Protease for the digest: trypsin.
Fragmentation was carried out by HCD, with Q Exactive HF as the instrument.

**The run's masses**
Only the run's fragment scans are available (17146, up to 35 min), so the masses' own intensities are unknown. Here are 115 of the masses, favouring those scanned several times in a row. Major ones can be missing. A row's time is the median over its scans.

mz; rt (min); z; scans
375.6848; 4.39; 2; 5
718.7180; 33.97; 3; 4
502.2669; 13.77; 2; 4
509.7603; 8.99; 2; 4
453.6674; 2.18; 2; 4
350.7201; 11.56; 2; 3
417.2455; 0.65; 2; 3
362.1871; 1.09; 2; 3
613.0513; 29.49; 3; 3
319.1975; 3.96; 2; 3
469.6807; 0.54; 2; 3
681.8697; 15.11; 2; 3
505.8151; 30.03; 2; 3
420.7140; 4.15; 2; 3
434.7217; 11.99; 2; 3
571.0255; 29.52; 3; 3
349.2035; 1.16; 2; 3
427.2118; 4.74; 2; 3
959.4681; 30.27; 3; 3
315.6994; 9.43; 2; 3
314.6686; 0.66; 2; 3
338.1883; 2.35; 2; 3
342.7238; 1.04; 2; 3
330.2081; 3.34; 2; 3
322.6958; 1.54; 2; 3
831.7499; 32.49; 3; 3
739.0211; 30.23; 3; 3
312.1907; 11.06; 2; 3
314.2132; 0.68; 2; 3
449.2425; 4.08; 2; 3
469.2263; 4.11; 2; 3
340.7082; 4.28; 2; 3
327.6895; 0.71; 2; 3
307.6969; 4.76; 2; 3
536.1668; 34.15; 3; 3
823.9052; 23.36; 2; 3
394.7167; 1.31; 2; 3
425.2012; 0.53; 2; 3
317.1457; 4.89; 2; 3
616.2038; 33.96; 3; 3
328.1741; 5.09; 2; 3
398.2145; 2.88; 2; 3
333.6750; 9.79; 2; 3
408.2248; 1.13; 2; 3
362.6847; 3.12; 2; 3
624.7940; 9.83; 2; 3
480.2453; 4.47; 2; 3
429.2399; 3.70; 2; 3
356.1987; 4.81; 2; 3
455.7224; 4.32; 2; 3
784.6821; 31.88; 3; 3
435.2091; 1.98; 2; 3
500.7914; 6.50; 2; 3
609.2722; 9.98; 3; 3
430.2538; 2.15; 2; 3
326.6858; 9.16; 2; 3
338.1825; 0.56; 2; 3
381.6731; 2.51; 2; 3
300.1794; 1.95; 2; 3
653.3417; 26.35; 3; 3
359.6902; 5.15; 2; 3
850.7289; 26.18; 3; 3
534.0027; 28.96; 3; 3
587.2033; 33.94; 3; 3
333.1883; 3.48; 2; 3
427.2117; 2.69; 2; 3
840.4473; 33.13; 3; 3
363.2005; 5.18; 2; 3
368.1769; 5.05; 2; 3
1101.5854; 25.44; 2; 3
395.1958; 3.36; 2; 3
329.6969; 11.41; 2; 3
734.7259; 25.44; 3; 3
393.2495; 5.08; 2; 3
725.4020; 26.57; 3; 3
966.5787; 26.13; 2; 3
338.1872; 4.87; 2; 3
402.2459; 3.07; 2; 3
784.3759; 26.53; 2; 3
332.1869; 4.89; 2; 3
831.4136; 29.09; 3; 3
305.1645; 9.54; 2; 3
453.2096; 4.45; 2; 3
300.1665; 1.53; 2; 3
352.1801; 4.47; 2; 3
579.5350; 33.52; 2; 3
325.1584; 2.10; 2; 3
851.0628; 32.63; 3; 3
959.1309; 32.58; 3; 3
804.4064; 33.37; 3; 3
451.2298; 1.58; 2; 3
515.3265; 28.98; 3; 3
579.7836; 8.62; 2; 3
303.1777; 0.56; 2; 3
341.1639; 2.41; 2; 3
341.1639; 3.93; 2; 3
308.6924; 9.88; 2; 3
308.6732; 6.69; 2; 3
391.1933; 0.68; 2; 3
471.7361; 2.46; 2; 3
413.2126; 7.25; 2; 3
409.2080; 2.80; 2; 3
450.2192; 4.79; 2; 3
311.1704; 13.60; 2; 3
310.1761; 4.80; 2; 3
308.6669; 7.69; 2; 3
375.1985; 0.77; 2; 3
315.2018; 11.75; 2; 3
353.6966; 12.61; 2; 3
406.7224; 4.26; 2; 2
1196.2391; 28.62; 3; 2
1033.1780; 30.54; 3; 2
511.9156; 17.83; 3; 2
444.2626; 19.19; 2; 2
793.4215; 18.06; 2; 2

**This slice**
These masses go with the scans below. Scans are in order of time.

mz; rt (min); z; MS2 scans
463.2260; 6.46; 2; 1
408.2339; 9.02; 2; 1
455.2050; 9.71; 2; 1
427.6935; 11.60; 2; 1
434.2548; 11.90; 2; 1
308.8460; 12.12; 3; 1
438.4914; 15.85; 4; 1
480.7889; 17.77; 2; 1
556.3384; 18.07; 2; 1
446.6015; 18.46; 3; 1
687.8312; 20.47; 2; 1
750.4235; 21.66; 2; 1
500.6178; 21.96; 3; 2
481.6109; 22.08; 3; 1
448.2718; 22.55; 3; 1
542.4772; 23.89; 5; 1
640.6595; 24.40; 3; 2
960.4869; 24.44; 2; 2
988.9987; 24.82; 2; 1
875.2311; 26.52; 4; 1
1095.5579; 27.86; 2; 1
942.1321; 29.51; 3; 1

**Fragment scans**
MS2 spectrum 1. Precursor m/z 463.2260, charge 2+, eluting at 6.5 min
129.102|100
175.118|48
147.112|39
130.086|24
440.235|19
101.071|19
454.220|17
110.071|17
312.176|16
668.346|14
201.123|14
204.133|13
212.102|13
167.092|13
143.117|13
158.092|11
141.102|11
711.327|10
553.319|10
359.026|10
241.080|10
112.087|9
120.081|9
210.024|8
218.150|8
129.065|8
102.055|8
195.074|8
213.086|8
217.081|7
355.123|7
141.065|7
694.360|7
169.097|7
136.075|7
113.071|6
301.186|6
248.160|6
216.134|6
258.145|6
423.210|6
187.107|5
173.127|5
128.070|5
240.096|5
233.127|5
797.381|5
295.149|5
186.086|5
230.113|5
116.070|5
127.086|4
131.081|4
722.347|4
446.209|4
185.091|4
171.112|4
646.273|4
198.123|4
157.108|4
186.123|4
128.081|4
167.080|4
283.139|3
Ion assignments: a1 101.07 | E immonium 102.06 | H immonium 110.07 | R-17 immonium 112.09 | y1-18 157.11 | y1-17 158.09 | y1 175.12 | a2 230.11 | b2-18 240.10 | b2-17 241.08 | y2-17 295.15 | y2 312.18 | b3-18 355.12 | y3-17 423.21 | y3 440.24 | parent-18(2+) 454.22 | y4 553.32 | y5 668.35 | y6 797.38
Putative peptide: QEDIQHR, very high, 99%

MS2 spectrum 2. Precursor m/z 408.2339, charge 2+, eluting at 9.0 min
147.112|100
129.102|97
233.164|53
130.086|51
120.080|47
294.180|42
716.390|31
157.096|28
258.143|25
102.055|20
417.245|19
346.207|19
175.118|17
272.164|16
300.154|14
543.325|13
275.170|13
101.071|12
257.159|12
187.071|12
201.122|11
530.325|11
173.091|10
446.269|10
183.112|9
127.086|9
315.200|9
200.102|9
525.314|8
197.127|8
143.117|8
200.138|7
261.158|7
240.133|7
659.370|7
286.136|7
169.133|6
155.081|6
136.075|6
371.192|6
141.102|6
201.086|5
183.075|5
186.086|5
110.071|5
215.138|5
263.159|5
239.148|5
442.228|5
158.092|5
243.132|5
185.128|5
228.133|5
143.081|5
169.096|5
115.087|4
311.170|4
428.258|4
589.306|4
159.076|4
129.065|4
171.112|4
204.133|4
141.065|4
Ion assignments: Q immonium 101.07 | E immonium 102.06 | AA-28 internal 115.09 | a2 129.10 | y1-17 130.09 | AA internal 143.08 | y1 147.11 | b2 157.10 | GE-28 internal 159.08 | LA internal 185.13 | GE internal 187.07 | AQ internal 200.10 | EL-28 internal 215.14 | EL internal 243.13 | y2-18 257.16 | a3 258.14 | y2 275.17 | b3 286.14 | GEL internal 300.15 | y3 346.21 | GELA internal 371.19 | y4 417.25 | y5 530.33 | y6 659.37 | y7 716.39
Putative peptide: VGELAAQK, very high, 99%

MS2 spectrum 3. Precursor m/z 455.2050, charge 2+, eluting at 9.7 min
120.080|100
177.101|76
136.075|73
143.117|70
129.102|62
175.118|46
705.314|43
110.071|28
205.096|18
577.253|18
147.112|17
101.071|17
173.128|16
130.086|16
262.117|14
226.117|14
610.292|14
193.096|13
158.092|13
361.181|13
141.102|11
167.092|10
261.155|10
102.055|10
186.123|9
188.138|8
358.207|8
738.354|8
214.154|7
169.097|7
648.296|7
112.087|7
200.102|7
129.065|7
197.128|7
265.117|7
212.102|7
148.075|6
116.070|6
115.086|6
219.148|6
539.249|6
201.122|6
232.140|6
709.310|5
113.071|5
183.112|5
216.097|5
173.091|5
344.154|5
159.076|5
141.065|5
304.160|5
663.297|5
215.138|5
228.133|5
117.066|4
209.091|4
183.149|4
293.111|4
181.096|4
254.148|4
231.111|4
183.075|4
Ion assignments: E immonium 102.06 | R-17 immonium 112.09 | F immonium 120.08 | y1-17 158.09 | y1 175.12 | a2 177.10 | b2 205.10 | GAS internal 216.10 | b3 262.12 | y2 304.16 | y3-17 344.15 | y3 361.18 | y5 577.25 | y6 648.30 | y7 705.31
Putative peptide: GFGASEGER, very high, 99%

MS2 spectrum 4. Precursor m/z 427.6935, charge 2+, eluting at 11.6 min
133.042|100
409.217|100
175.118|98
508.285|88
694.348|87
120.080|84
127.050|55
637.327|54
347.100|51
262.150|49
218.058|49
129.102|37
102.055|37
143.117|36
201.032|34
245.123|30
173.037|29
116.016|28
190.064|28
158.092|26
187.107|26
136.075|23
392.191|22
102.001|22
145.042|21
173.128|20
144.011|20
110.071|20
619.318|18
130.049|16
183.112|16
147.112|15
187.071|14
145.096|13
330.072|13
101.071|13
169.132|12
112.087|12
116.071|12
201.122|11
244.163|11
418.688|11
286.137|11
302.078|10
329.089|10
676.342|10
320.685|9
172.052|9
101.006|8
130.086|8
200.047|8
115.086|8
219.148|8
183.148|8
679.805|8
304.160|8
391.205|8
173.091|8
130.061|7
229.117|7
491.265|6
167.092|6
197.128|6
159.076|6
Ion assignments: E immonium 102.06 | R-17 immonium 112.09 | F immonium 120.08 | a1 133.04 | y1-17 158.09 | GE-28 internal 159.08 | y1 175.12 | GE internal 187.07 | a2 190.06 | b2-18 200.05 | EV-28 internal 201.12 | b2 218.06 | EV internal 229.12 | y2-17 245.12 | y2 262.15 | GEV internal 286.14 | b3-18 329.09 | b3 347.10 | y3-18 391.21 | y3-17 392.19 | y3 409.22 | parent-18(2+) 418.69 | y4 508.29 | y5-18 619.32 | y5 637.33 | y6-18 676.34 | y6 694.35
Putative peptide: C[+57.0215]GEVFSR, very high, 99%

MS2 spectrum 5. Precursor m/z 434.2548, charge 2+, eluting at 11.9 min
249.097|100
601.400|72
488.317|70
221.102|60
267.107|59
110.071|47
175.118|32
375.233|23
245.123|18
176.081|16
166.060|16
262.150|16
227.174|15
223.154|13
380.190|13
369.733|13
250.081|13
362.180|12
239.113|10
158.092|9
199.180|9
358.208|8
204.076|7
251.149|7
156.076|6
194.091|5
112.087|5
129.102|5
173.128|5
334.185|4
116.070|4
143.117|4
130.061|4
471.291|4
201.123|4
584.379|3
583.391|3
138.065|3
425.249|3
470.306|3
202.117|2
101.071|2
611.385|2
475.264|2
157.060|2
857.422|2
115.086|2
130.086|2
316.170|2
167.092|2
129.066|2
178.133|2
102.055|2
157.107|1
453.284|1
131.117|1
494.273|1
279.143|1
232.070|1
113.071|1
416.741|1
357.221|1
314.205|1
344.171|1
Ion assignments: a1 102.06 | H immonium 110.07 | R-17 immonium 112.09 | y1-18 157.11 | y1-17 158.09 | LS-28 internal 173.13 | y1 175.12 | IL-28 internal 199.18 | LS internal 201.12 | HI-28 internal 223.15 | IL internal 227.17 | a2 239.11 | y2-17 245.12 | b2-18 249.10 | HI internal 251.15 | y2 262.15 | b2 267.11 | LLS internal 314.21 | y3-18 357.22 | y3-17 358.21 | b3-18 362.18 | y6(2+) 369.73 | y3 375.23 | b3 380.19 | parent-18(2+) 425.25 | y4-18 470.31 | y4-17 471.29 | b4-18 475.26 | y4 488.32 | y5-18 583.39 | y5-17 584.38 | y5 601.40
Putative peptide: EHILLSR, very high, 99%

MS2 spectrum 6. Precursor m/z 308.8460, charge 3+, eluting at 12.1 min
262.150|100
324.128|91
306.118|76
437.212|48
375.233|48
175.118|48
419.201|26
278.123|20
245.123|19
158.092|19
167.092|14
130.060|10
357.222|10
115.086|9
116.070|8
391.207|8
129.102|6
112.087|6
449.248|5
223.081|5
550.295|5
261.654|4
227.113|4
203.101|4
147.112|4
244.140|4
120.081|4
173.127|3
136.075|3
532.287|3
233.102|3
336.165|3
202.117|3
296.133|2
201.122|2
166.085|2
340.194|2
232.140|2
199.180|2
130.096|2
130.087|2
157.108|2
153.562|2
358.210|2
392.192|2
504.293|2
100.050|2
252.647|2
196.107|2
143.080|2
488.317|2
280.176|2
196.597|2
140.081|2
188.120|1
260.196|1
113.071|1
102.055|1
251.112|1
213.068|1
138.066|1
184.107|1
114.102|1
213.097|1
Ion assignments: a1 102.06 | R-17 immonium 112.09 | b2-18(2+) 153.56 | y1-18 157.11 | y1-17 158.09 | LS-28 internal 173.13 | y1 175.12 | y3(2+) 188.12 | LS internal 201.12 | y2-18 244.14 | y2-17 245.12 | y2 262.15 | a2 296.13 | b2-18 306.12 | b2 324.13 | y3-18 357.22 | y3-17 358.21 | y3 375.23 | b3-18 419.20 | b3 437.21 | y4 488.32 | b4-18 532.29 | b4 550.30
Putative peptide: EH[+57.0215]ILLSR, low, 40% or [+57.0215]-EHILLSR, very low, 30% or something else, very low, 30%

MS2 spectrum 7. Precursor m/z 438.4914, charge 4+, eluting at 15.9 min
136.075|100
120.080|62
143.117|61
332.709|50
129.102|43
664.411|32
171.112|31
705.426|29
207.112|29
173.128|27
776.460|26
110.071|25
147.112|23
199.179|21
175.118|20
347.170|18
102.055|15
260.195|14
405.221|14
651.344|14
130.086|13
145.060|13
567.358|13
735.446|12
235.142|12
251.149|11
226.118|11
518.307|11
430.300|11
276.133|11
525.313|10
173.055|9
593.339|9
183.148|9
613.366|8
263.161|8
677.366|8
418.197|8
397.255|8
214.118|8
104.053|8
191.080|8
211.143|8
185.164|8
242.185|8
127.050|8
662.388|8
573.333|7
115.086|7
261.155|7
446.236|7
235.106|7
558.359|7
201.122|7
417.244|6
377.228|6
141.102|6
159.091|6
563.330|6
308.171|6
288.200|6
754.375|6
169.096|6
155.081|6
Ion assignments: E immonium 102.06 | H immonium 110.07 | y1-18 129.10 | y1-17 130.09 | Y immonium 136.08 | a2 145.06 | y1 147.11 | b2 173.06 | APG internal 226.12 | y2-18 242.19 | y2 260.20 | GLH internal 308.17 | y6(2+) 332.71 | y3 397.26 | PGLH internal 405.22 | PGLHL internal 518.31 | y5 567.36 | y6 664.41 | y7 735.45 | b7 754.38
Putative peptide: DGENKPLVYAPGLHLK, very high, 99%
Further peaks fit a co-eluting peptide: VAFQAVIK, charge 2, m/z 438.27; its peaks: b2 171.11 | y4 430.30 | b4 446.24 | y5 558.36 | y6 705.43 | y7 776.46

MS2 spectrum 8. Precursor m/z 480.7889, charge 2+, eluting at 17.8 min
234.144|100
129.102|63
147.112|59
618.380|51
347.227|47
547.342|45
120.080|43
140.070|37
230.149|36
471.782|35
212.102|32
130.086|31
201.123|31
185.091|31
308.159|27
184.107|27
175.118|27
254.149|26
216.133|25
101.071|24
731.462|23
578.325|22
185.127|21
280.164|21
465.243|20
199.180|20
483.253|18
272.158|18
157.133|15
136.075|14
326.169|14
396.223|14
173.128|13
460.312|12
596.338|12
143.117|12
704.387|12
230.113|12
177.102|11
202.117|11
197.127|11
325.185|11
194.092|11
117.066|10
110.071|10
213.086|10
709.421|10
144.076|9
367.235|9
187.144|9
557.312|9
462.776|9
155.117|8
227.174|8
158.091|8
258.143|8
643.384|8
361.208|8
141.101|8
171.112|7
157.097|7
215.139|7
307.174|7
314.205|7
Ion assignments: a1 101.07 | y1-18 129.10 | y1-17 130.09 | y1 147.11 | LA-28 internal 157.13 | SI-28 internal 173.13 | LA internal 185.13 | TL-28 internal 187.14 | TL-18 internal 197.13 | IL-28 internal 199.18 | SI internal 201.12 | a2 202.12 | b2-18 212.10 | b2-17 213.09 | TL internal 215.14 | y2-18 216.13 | IL internal 227.17 | b2 230.11 | y2 234.14 | LAS-18 internal 254.15 | LAS internal 272.16 | SIL internal 314.21 | b3-18 325.19 | b3-17 326.17 | y3 347.23 | b4-18 396.22 | y4 460.31 | parent-18(2+) 471.78 | b5-18 483.25 | y5 547.34 | b6-18 596.34 | y6 618.38 | b7-18 709.42 | y7 731.46
Putative peptide: QTLASILSK, very high, 99%

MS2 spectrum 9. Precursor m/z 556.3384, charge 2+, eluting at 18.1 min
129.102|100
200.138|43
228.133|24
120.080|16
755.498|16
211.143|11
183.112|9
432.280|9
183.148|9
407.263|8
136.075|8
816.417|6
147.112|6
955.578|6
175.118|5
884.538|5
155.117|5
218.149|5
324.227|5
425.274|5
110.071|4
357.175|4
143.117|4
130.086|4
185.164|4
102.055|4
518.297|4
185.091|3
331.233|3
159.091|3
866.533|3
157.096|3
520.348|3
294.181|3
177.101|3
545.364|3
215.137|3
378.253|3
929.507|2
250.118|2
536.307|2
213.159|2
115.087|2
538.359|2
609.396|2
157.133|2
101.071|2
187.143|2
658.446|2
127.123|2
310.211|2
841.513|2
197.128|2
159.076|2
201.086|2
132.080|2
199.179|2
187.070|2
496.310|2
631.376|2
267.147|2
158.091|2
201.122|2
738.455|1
Ion assignments: E immonium 102.06 | a1 129.10 | y1-17 130.09 | y1 147.11 | b1 157.10 | PL-28 internal 183.15 | IT-28 internal 187.14 | IT-18 internal 197.13 | a2 200.14 | AE internal 201.09 | y2-17 201.12 | PL internal 211.14 | IT internal 215.14 | y2 218.15 | b2 228.13 | PLI internal 324.23 | y3 331.23 | b3 357.18 | y7(2+) 378.25 | PLIT internal 425.27 | y4 432.28 | PLITL internal 538.36 | y5 545.36 | PLITLA internal 609.40 | y6 658.45 | y7 755.50 | y8-18 866.53 | y8 884.54 | y9 955.58
Putative peptide: [+57.0215]-VAEPLITLAK, high, 90%

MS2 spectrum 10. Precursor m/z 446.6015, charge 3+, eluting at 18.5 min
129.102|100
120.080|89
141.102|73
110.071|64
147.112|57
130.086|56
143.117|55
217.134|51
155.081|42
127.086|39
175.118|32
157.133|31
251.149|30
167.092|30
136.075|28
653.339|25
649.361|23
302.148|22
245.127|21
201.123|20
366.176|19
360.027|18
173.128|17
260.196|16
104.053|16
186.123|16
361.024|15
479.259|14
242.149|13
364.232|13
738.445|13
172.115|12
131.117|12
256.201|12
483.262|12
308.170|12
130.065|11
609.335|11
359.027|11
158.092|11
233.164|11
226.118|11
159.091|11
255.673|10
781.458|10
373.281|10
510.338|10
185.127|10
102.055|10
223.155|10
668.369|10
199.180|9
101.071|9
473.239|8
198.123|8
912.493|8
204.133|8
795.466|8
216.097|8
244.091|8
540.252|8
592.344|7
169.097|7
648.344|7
Ion assignments: H immonium 110.07 | F immonium 120.08 | y1-18 129.10 | y1-17 130.09 | y1 147.11 | b1 186.12 | b2-17 226.12 | y4(2+) 255.67 | y2 260.20 | GPF internal 302.15 | LHL internal 364.23 | DLH internal 366.18 | y3 373.28 | PFID internal 473.24 | IDLH internal 479.26 | b8(2+) 483.26 | y4 510.34 | y6 738.45
Putative peptide: [+57.0215]-KGPFIDLHLLK, moderate, 65% or K[+57.0215]GPFIDLHLLK, very low, 10% or something else, very low, 25%

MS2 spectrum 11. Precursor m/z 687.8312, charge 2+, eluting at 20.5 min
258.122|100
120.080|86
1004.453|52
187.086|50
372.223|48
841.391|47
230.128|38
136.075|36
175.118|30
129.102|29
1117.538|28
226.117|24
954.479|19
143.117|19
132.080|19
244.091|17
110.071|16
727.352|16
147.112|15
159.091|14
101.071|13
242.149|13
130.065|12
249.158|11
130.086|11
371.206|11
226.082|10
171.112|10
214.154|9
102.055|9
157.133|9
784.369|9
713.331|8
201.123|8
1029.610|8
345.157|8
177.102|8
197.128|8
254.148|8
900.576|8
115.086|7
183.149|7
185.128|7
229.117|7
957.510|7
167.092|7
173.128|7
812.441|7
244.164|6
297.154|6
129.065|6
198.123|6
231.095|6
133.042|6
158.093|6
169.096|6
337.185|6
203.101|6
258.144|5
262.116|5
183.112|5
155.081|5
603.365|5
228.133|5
Ion assignments: GA-28 internal 101.07 | F immonium 120.08 | GA internal 129.07 | Y immonium 136.08 | y1-17 158.09 | W immonium 159.09 | y1 175.12 | a2 230.13 | b2 258.12 | NF internal 262.12 | b3 371.21 | y5 713.33 | y6 784.37 | y7 841.39 | y8 1004.45 | y9 1117.54
Putative peptide: AWLYGANFNYR, very high, 99%

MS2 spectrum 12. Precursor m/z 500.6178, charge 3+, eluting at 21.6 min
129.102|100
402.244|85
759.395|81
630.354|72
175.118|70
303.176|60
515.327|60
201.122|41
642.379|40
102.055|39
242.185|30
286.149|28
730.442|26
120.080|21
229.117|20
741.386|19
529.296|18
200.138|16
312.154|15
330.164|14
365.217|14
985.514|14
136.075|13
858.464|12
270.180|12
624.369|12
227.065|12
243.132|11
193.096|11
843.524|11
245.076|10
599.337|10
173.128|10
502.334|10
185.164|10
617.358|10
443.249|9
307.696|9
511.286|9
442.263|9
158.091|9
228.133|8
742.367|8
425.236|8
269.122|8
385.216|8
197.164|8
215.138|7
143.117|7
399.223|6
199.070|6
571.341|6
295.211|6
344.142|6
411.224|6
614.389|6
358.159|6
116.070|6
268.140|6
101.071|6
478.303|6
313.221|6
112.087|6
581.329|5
Ion assignments: none
Putative peptide: unknown

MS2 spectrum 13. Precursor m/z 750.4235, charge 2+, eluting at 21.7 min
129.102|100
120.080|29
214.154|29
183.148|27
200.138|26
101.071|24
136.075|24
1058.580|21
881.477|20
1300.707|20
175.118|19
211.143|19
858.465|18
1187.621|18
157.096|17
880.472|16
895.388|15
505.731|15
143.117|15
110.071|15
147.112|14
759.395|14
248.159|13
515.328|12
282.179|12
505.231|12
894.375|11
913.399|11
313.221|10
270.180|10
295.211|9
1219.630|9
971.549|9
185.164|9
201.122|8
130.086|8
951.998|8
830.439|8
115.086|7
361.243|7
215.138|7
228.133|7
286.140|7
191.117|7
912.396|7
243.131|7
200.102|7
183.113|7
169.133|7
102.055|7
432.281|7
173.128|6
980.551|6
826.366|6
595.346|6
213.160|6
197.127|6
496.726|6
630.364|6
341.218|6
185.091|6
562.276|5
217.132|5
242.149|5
Ion assignments: E immonium 102.06 | y1 175.12 | b2-17 183.11 | b2 200.14 | b3-18 295.21 | b3 313.22 | y6 759.40 | y7 858.47 | y8 971.55 | y9 1058.58 | y10 1187.62 | y11 1300.71
Putative peptide: AKLESLVED[+57.0215]LVAR, very low, 20% or AKLESLVE[+57.0215]DLVAR, very low, 5% or something else, moderate, 75%

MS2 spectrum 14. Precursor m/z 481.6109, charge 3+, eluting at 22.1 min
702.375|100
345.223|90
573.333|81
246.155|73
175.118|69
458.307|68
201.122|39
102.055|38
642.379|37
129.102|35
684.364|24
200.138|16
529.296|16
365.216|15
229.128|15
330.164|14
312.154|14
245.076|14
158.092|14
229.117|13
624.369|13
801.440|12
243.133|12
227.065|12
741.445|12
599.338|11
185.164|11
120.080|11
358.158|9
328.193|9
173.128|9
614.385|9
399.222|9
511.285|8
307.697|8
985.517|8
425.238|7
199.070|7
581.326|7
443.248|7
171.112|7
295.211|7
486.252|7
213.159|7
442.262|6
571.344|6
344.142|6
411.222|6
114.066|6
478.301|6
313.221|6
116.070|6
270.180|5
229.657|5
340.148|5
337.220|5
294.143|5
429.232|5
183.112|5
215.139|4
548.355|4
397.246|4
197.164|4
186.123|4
Ion assignments: E immonium 102.06 | y1-17 158.09 | VA internal 171.11 | SL-28 internal 173.13 | y1 175.12 | b2-17 183.11 | LV-28 internal 185.16 | b2 200.14 | SL internal 201.12 | LV internal 213.16 | LE-28 internal 215.14 | ED-18 internal 227.07 | VE internal 229.12 | y2-17 229.13 | y4(2+) 229.66 | LE internal 243.13 | ED internal 245.08 | y2 246.16 | b3-18 295.21 | LES-18 internal 312.15 | b3 313.22 | y3-17 328.19 | LES internal 330.16 | EDL-18 internal 340.15 | VED internal 344.14 | y3 345.22 | EDL internal 358.16 | DLVA internal 399.22 | b4-17 425.24 | ESLV internal 429.23 | b4 442.26 | LESL internal 443.25 | y4 458.31 | b5-18 511.29 | b5 529.30 | y5 573.33 | b11(2+) 599.34 | a6 614.39 | b6-18 624.37 | b6 642.38 | y6-18 684.36 | y6 702.38 | b7 741.45 | y7 801.44 | b9 985.52
Putative peptide: AKLESLVEDLVAR, very high, 99%

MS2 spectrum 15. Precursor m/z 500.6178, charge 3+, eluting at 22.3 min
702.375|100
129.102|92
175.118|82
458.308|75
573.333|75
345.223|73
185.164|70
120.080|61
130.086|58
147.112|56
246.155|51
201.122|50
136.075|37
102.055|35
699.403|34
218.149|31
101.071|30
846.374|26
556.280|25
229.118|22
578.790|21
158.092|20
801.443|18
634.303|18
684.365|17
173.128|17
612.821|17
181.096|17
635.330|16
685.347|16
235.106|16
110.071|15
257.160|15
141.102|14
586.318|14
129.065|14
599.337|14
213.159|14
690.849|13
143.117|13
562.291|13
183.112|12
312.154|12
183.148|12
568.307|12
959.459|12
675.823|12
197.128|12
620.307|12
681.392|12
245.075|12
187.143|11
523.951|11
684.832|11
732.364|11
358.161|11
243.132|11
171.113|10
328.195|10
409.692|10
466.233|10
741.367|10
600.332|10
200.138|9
Relative to scan 14, the neutral mass is about 57.02 Da heavier. Shared peaks include that scan's y1, y2, y3, y4, y5, y6 and y7. Shifted by that mass: that scan's b2 to 257.16, b5 to 586.32, b6 to 699.40.
Ion assignments: a1 101.07 | E immonium 102.06 | b2-18(2+) 120.08 | b1 129.07 | VA-28 internal 143.12 | y1-17 158.09 | VA internal 171.11 | SL-28 internal 173.13 | y1 175.12 | SL-18 internal 183.11 | LV-28 internal 185.16 | SL internal 201.12 | LV internal 213.16 | VE internal 229.12 | LE internal 243.13 | ED internal 245.08 | y2 246.16 | b2 257.16 | y3-17 328.20 | y3 345.22 | EDL internal 358.16 | y4 458.31 | b5-18 568.31 | y5 573.33 | b5 586.32 | b6-18 681.39 | y6-18 684.37 | y6-17 685.35 | b6 699.40 | y6 702.38 | y7 801.44
Putative peptide: [+57.0215]-AKLESLVEDLVAR, moderate, 65% or AKLE[+57.0215]SLVEDLVAR, very low, 10% or something else, very low, 25%

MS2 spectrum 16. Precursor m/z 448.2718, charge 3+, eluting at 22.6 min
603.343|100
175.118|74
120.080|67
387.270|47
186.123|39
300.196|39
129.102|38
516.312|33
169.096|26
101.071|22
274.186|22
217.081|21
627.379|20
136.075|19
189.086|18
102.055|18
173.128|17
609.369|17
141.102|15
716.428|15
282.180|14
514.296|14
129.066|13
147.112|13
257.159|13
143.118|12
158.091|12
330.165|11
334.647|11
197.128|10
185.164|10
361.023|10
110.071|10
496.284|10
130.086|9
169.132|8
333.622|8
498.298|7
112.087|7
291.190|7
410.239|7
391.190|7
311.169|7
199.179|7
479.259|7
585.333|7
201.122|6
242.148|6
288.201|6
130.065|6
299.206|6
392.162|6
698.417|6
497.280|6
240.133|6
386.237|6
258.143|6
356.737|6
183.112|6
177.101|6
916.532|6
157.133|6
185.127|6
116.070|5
Ion assignments: a2 101.07 | E immonium 102.06 | R-17 immonium 112.09 | b2 129.07 | AL-28 internal 157.13 | y1-17 158.09 | SI-28 internal 173.13 | y1 175.12 | SI-18 internal 183.11 | AL internal 185.13 | SE-28 internal 189.09 | SI internal 201.12 | SE internal 217.08 | b3 242.15 | y2-17 257.16 | y2 274.19 | LK[+57.0215] internal 299.21 | LSE internal 330.17 | LK[+57.0215]S internal 386.24 | y3 387.27 | b4-17 410.24 | b5-18 496.28 | y4-18 498.30 | b5 514.30 | y4 516.31 | y5-18 585.33 | y5 603.34 | b6-18 609.37 | b6 627.38 | y6-18 698.42 | y6 716.43
Putative peptide: GALK[+57.0215]SILSELVR, low, 40% or [+57.0215]-GALKSILSELVR, very low, 35% or something else, very low, 25%

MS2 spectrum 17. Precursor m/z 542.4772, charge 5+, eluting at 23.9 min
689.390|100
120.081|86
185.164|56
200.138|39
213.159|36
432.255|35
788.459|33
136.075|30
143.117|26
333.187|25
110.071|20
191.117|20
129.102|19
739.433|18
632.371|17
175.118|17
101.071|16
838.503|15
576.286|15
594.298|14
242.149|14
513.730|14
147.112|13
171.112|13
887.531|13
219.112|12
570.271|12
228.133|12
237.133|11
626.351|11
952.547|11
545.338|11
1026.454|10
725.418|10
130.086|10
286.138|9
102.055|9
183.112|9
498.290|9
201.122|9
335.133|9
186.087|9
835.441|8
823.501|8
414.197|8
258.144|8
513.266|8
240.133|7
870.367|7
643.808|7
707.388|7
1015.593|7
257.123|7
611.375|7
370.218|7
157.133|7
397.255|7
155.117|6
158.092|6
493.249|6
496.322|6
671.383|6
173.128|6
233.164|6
Ion assignments: H immonium 110.07 | F immonium 120.08 | y1-18 129.10 | y1-17 130.09 | y1 147.11 | b2 237.13 | IAG internal 242.15 | NAA internal 257.12 | b5 493.25 | y9(2+) 513.73 | y10(2+) 570.27 | b6-18 576.29 | b6 594.30 | y11(2+) 643.81 | b7 707.39 | b9 835.44 | y7 870.37 | y9 1026.45
Putative peptide: VHNAATIAGIAFANAFLGVC[+57.0215]HSMAHK, high, 90%

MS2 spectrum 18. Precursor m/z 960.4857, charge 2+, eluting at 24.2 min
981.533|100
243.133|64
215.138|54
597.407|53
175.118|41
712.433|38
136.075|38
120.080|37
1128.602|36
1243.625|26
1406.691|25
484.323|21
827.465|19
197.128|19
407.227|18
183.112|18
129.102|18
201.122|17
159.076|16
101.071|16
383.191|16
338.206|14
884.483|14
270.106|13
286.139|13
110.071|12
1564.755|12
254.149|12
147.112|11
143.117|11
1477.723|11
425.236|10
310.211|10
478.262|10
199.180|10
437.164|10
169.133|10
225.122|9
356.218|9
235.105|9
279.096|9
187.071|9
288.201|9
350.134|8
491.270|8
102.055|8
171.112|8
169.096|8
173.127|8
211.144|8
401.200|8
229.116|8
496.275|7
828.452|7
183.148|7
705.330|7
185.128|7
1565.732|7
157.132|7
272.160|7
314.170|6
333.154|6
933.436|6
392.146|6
Ion assignments: a1 102.06 | F immonium 120.08 | Y immonium 136.08 | SA internal 159.08 | PV-28 internal 169.13 | LS-28 internal 173.13 | y1 175.12 | LS-18 internal 183.11 | LP-28 internal 183.15 | PV internal 197.13 | LS internal 201.12 | LP internal 211.14 | a2 215.14 | b2-18 225.12 | DL internal 229.12 | AY internal 235.11 | b2 243.13 | LSA-18 internal 254.15 | PGD internal 270.11 | LSA internal 272.16 | YD internal 279.10 | y2 288.20 | LPV internal 310.21 | b3-18 338.21 | AYD internal 350.13 | b3 356.22 | b4-18 425.24 | SAYD internal 437.16 | y4 484.32 | y9(2+) 491.27 | b5-18 496.28 | y5 597.41 | y6 712.43 | y7 827.47 | y8 884.48 | y9 981.53 | y10 1128.60 | y11 1243.63 | y12 1406.69 | y13 1477.72 | y14 1564.76
Putative peptide: ELLSAYDFPGDDLPVIR, very high, 99%

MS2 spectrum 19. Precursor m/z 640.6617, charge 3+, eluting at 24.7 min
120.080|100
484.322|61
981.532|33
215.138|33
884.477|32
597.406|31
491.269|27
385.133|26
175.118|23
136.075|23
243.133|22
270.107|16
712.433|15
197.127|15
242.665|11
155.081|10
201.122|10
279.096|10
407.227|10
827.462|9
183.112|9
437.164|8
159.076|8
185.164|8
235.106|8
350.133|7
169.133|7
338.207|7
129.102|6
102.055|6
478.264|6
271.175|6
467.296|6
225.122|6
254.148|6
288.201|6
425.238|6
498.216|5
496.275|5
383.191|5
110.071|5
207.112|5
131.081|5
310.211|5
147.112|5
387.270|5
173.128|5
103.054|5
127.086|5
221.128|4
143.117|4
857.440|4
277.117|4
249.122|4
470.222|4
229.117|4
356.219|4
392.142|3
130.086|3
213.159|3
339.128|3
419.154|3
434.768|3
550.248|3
Same neutral mass as scan 18, in a different charge state and at about the same time. Shared peaks include scan 18's y2, y4, y5, y6, y7, y8, y9 and y9(2+).
Ion assignments: a1 102.06 | F immonium 120.08 | PG-28 internal 127.09 | SA-28 internal 131.08 | Y immonium 136.08 | PG internal 155.08 | SA internal 159.08 | PV-28 internal 169.13 | LS-28 internal 173.13 | y1 175.12 | LS-18 internal 183.11 | VI-28 internal 185.16 | PV internal 197.13 | LS internal 201.12 | AY-28 internal 207.11 | VI internal 213.16 | a2 215.14 | b2-18 225.12 | DL internal 229.12 | AY internal 235.11 | y4(2+) 242.67 | b2 243.13 | PGD internal 270.11 | y2-17 271.18 | YD internal 279.10 | y2 288.20 | LPV internal 310.21 | b3-18 338.21 | AYD internal 350.13 | b3 356.22 | PGDD internal 385.13 | y3 387.27 | b4-18 425.24 | SAYD internal 437.16 | y4-17 467.30 | y4 484.32 | y9(2+) 491.27 | b5-18 496.28 | PGDDL internal 498.22 | y5 597.41 | y6 712.43 | y7 827.46 | y8 884.48 | y9 981.53
Putative peptide: ELLSAYDFPGDDLPVIR, very high, 99%

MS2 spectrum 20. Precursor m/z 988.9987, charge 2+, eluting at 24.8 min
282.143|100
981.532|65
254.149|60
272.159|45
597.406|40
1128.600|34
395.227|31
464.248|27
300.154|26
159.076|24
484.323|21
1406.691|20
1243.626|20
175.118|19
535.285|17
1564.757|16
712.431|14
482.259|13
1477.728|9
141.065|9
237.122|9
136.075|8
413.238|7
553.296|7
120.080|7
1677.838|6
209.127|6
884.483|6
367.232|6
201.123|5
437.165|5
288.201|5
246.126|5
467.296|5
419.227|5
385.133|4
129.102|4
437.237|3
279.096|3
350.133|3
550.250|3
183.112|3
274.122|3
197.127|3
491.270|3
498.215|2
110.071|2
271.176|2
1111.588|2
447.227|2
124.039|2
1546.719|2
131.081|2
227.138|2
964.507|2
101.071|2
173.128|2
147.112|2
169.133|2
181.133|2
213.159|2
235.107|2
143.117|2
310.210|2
Ion assignments: F immonium 120.08 | Y immonium 136.08 | a1 159.08 | PV-28 internal 169.13 | LS-28 internal 173.13 | y1 175.12 | LS-18 internal 183.11 | PV internal 197.13 | LS internal 201.12 | VI internal 213.16 | AY internal 235.11 | y2-17 271.18 | a2 272.16 | YD internal 279.10 | b2-18 282.14 | y2 288.20 | b2 300.15 | LPV internal 310.21 | AYD internal 350.13 | PGDD internal 385.13 | b3-18 395.23 | b3 413.24 | SAYD internal 437.17 | y4-17 467.30 | b4-18 482.26 | y4 484.32 | y9(2+) 491.27 | PGDDL internal 498.22 | b5-18 553.30 | y5 597.41 | y6 712.43 | y8 884.48 | y9-17 964.51 | y9 981.53 | y10 1128.60 | y11 1243.63 | y12 1406.69 | y13 1477.73 | y14 1564.76 | y15 1677.84
Putative peptide: [+57.0215]-ELLSAYDFPGDDLPVIR, low, 40% or E[+57.0215]LLSAYDFPGDDLPVIR, very low, 20% or something else, low, 40%

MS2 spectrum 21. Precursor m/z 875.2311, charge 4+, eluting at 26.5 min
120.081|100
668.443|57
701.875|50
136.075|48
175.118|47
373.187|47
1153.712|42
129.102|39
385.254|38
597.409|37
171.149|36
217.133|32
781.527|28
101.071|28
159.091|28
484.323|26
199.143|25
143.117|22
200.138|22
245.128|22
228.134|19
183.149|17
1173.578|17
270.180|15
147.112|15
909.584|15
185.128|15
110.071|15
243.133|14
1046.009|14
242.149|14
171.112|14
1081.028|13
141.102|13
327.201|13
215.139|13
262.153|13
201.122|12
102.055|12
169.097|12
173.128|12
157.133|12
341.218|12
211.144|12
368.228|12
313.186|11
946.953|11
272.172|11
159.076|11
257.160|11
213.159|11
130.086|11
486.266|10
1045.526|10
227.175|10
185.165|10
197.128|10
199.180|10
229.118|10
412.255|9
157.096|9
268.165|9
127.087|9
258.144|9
Ion assignments: Q immonium 101.07 | E immonium 102.06 | F immonium 120.08 | Y immonium 136.08 | AP-28 internal 141.10 | VA-28 internal 143.12 | AI-28 internal 157.13 | W immonium 159.09 | AP internal 169.10 | VA internal 171.11 | a2 171.15 | y1 175.12 | PL-28 internal 183.15 | AI internal 185.13 | LV-28 internal 185.17 | VP internal 197.13 | b2 199.14 | II-28 internal 199.18 | PL internal 211.14 | LV internal 213.16 | IE-28 internal 215.14 | PF-28 internal 217.13 | II internal 227.18 | QI internal 242.15 | IE internal 243.13 | PF internal 245.13 | b3 270.18 | QIA internal 313.19 | AAAI internal 327.20 | b4 341.22 | y3-17 368.23 | PFQ internal 373.19 | y3 385.25 | b5 412.26 | y4 484.32 | y5 597.41 | y6 668.44 | y7 781.53 | y8 909.58 | y10 1153.71
Putative peptide: VVAAAIEQSYDDKGIIWNDALAPFQIALVPLR isolated at M+1, moderate, 70% or VVAAAIEQSYDDKGIIWN[+0.9840]DALAPFQIALVPLR, very low, 15% or something else, very low, 15%

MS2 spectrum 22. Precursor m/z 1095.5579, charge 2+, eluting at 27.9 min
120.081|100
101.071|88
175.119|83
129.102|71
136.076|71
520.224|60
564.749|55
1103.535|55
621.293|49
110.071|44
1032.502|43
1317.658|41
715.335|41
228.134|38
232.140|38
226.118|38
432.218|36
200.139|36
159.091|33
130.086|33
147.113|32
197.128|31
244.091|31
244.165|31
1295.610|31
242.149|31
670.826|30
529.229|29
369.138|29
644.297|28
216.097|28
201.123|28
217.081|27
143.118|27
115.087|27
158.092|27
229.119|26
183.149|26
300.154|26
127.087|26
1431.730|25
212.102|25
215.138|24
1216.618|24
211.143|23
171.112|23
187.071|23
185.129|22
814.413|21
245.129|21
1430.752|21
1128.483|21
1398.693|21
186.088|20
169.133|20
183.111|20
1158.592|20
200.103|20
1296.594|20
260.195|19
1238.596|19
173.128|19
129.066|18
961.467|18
Ion assignments: a1 101.07 | F immonium 120.08 | y1-17 158.09 | y1 175.12 | y2 232.14 | AGL internal 242.15 | y4 432.22 | y5-18 529.23 | y6 644.30 | y7 715.34 | y8 814.41 | y9 961.47 | y10 1032.50 | y11 1103.54 | b11 1158.59 | y12 1216.62 | y13 1317.66 | y14 1430.75
Putative peptide: QFNEAGLLTLAAFVAPDAEGR, very high, 99%

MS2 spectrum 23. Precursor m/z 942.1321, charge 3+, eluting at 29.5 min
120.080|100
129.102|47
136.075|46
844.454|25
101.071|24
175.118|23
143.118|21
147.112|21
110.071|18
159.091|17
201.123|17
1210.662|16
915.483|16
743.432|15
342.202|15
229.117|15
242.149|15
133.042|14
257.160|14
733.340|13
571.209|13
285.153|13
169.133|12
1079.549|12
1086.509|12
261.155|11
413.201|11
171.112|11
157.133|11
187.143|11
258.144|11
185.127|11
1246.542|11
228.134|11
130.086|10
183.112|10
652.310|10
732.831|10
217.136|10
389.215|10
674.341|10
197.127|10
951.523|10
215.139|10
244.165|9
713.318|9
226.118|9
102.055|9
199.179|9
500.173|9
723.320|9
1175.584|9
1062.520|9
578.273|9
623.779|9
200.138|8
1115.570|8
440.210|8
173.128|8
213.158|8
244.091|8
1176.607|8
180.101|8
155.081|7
Ion assignments: Q immonium 101.07 | F immonium 120.08 | y1-18 129.10 | y1-17 130.09 | C(cam) immonium 133.04 | Y immonium 136.08 | y1 147.11 | a2 217.14 | AGL internal 242.15 | y2 261.16 | y3 389.22 | y6 674.34 | b7 713.32 | y8 844.45 | y9 915.48 | y10 1062.52 | b10 1086.51 | y22-17(2+) 1175.58 | b11 1246.54
Putative peptide: FPDPAANPYLC[+57.0215]FAALLM[+15.9949]AGLDGIQNK isolated at M+1, high, 90%

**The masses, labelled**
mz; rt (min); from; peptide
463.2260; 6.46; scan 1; QEDIQHR
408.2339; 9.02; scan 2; VGELAAQK
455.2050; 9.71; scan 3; GFGASEGER
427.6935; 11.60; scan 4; C[+57.0215]GEVFSR
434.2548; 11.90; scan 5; EHILLSR
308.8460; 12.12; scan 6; EH[+57.0215]ILLSR (only a guess)
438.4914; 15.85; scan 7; DGENKPLVYAPGLHLK
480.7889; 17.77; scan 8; QTLASILSK
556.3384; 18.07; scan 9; [+57.0215]-VAEPLITLAK
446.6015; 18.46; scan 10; [+57.0215]-KGPFIDLHLLK (uncertain)
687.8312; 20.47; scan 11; AWLYGANFNYR
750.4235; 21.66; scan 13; AKLESLVED[+57.0215]LVAR (only a guess)
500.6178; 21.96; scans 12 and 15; [+57.0215]-AKLESLVEDLVAR (uncertain)
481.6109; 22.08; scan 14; AKLESLVEDLVAR
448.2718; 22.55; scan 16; GALK[+57.0215]SILSELVR (only a guess)
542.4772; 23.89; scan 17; VHNAATIAGIAFANAFLGVC[+57.0215]HSMAHK
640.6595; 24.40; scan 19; ELLSAYDFPGDDLPVIR
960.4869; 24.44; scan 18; ELLSAYDFPGDDLPVIR
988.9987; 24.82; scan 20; [+57.0215]-ELLSAYDFPGDDLPVIR (only a guess)
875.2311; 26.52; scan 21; VVAAAIEQSYDDKGIIWNDALAPFQIALVPLR isolated at M+1 (uncertain)
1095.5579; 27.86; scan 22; QFNEAGLLTLAAFVAPDAEGR
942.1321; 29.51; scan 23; FPDPAANPYLC[+57.0215]FAALLM[+15.9949]AGLDGIQNK isolated at M+1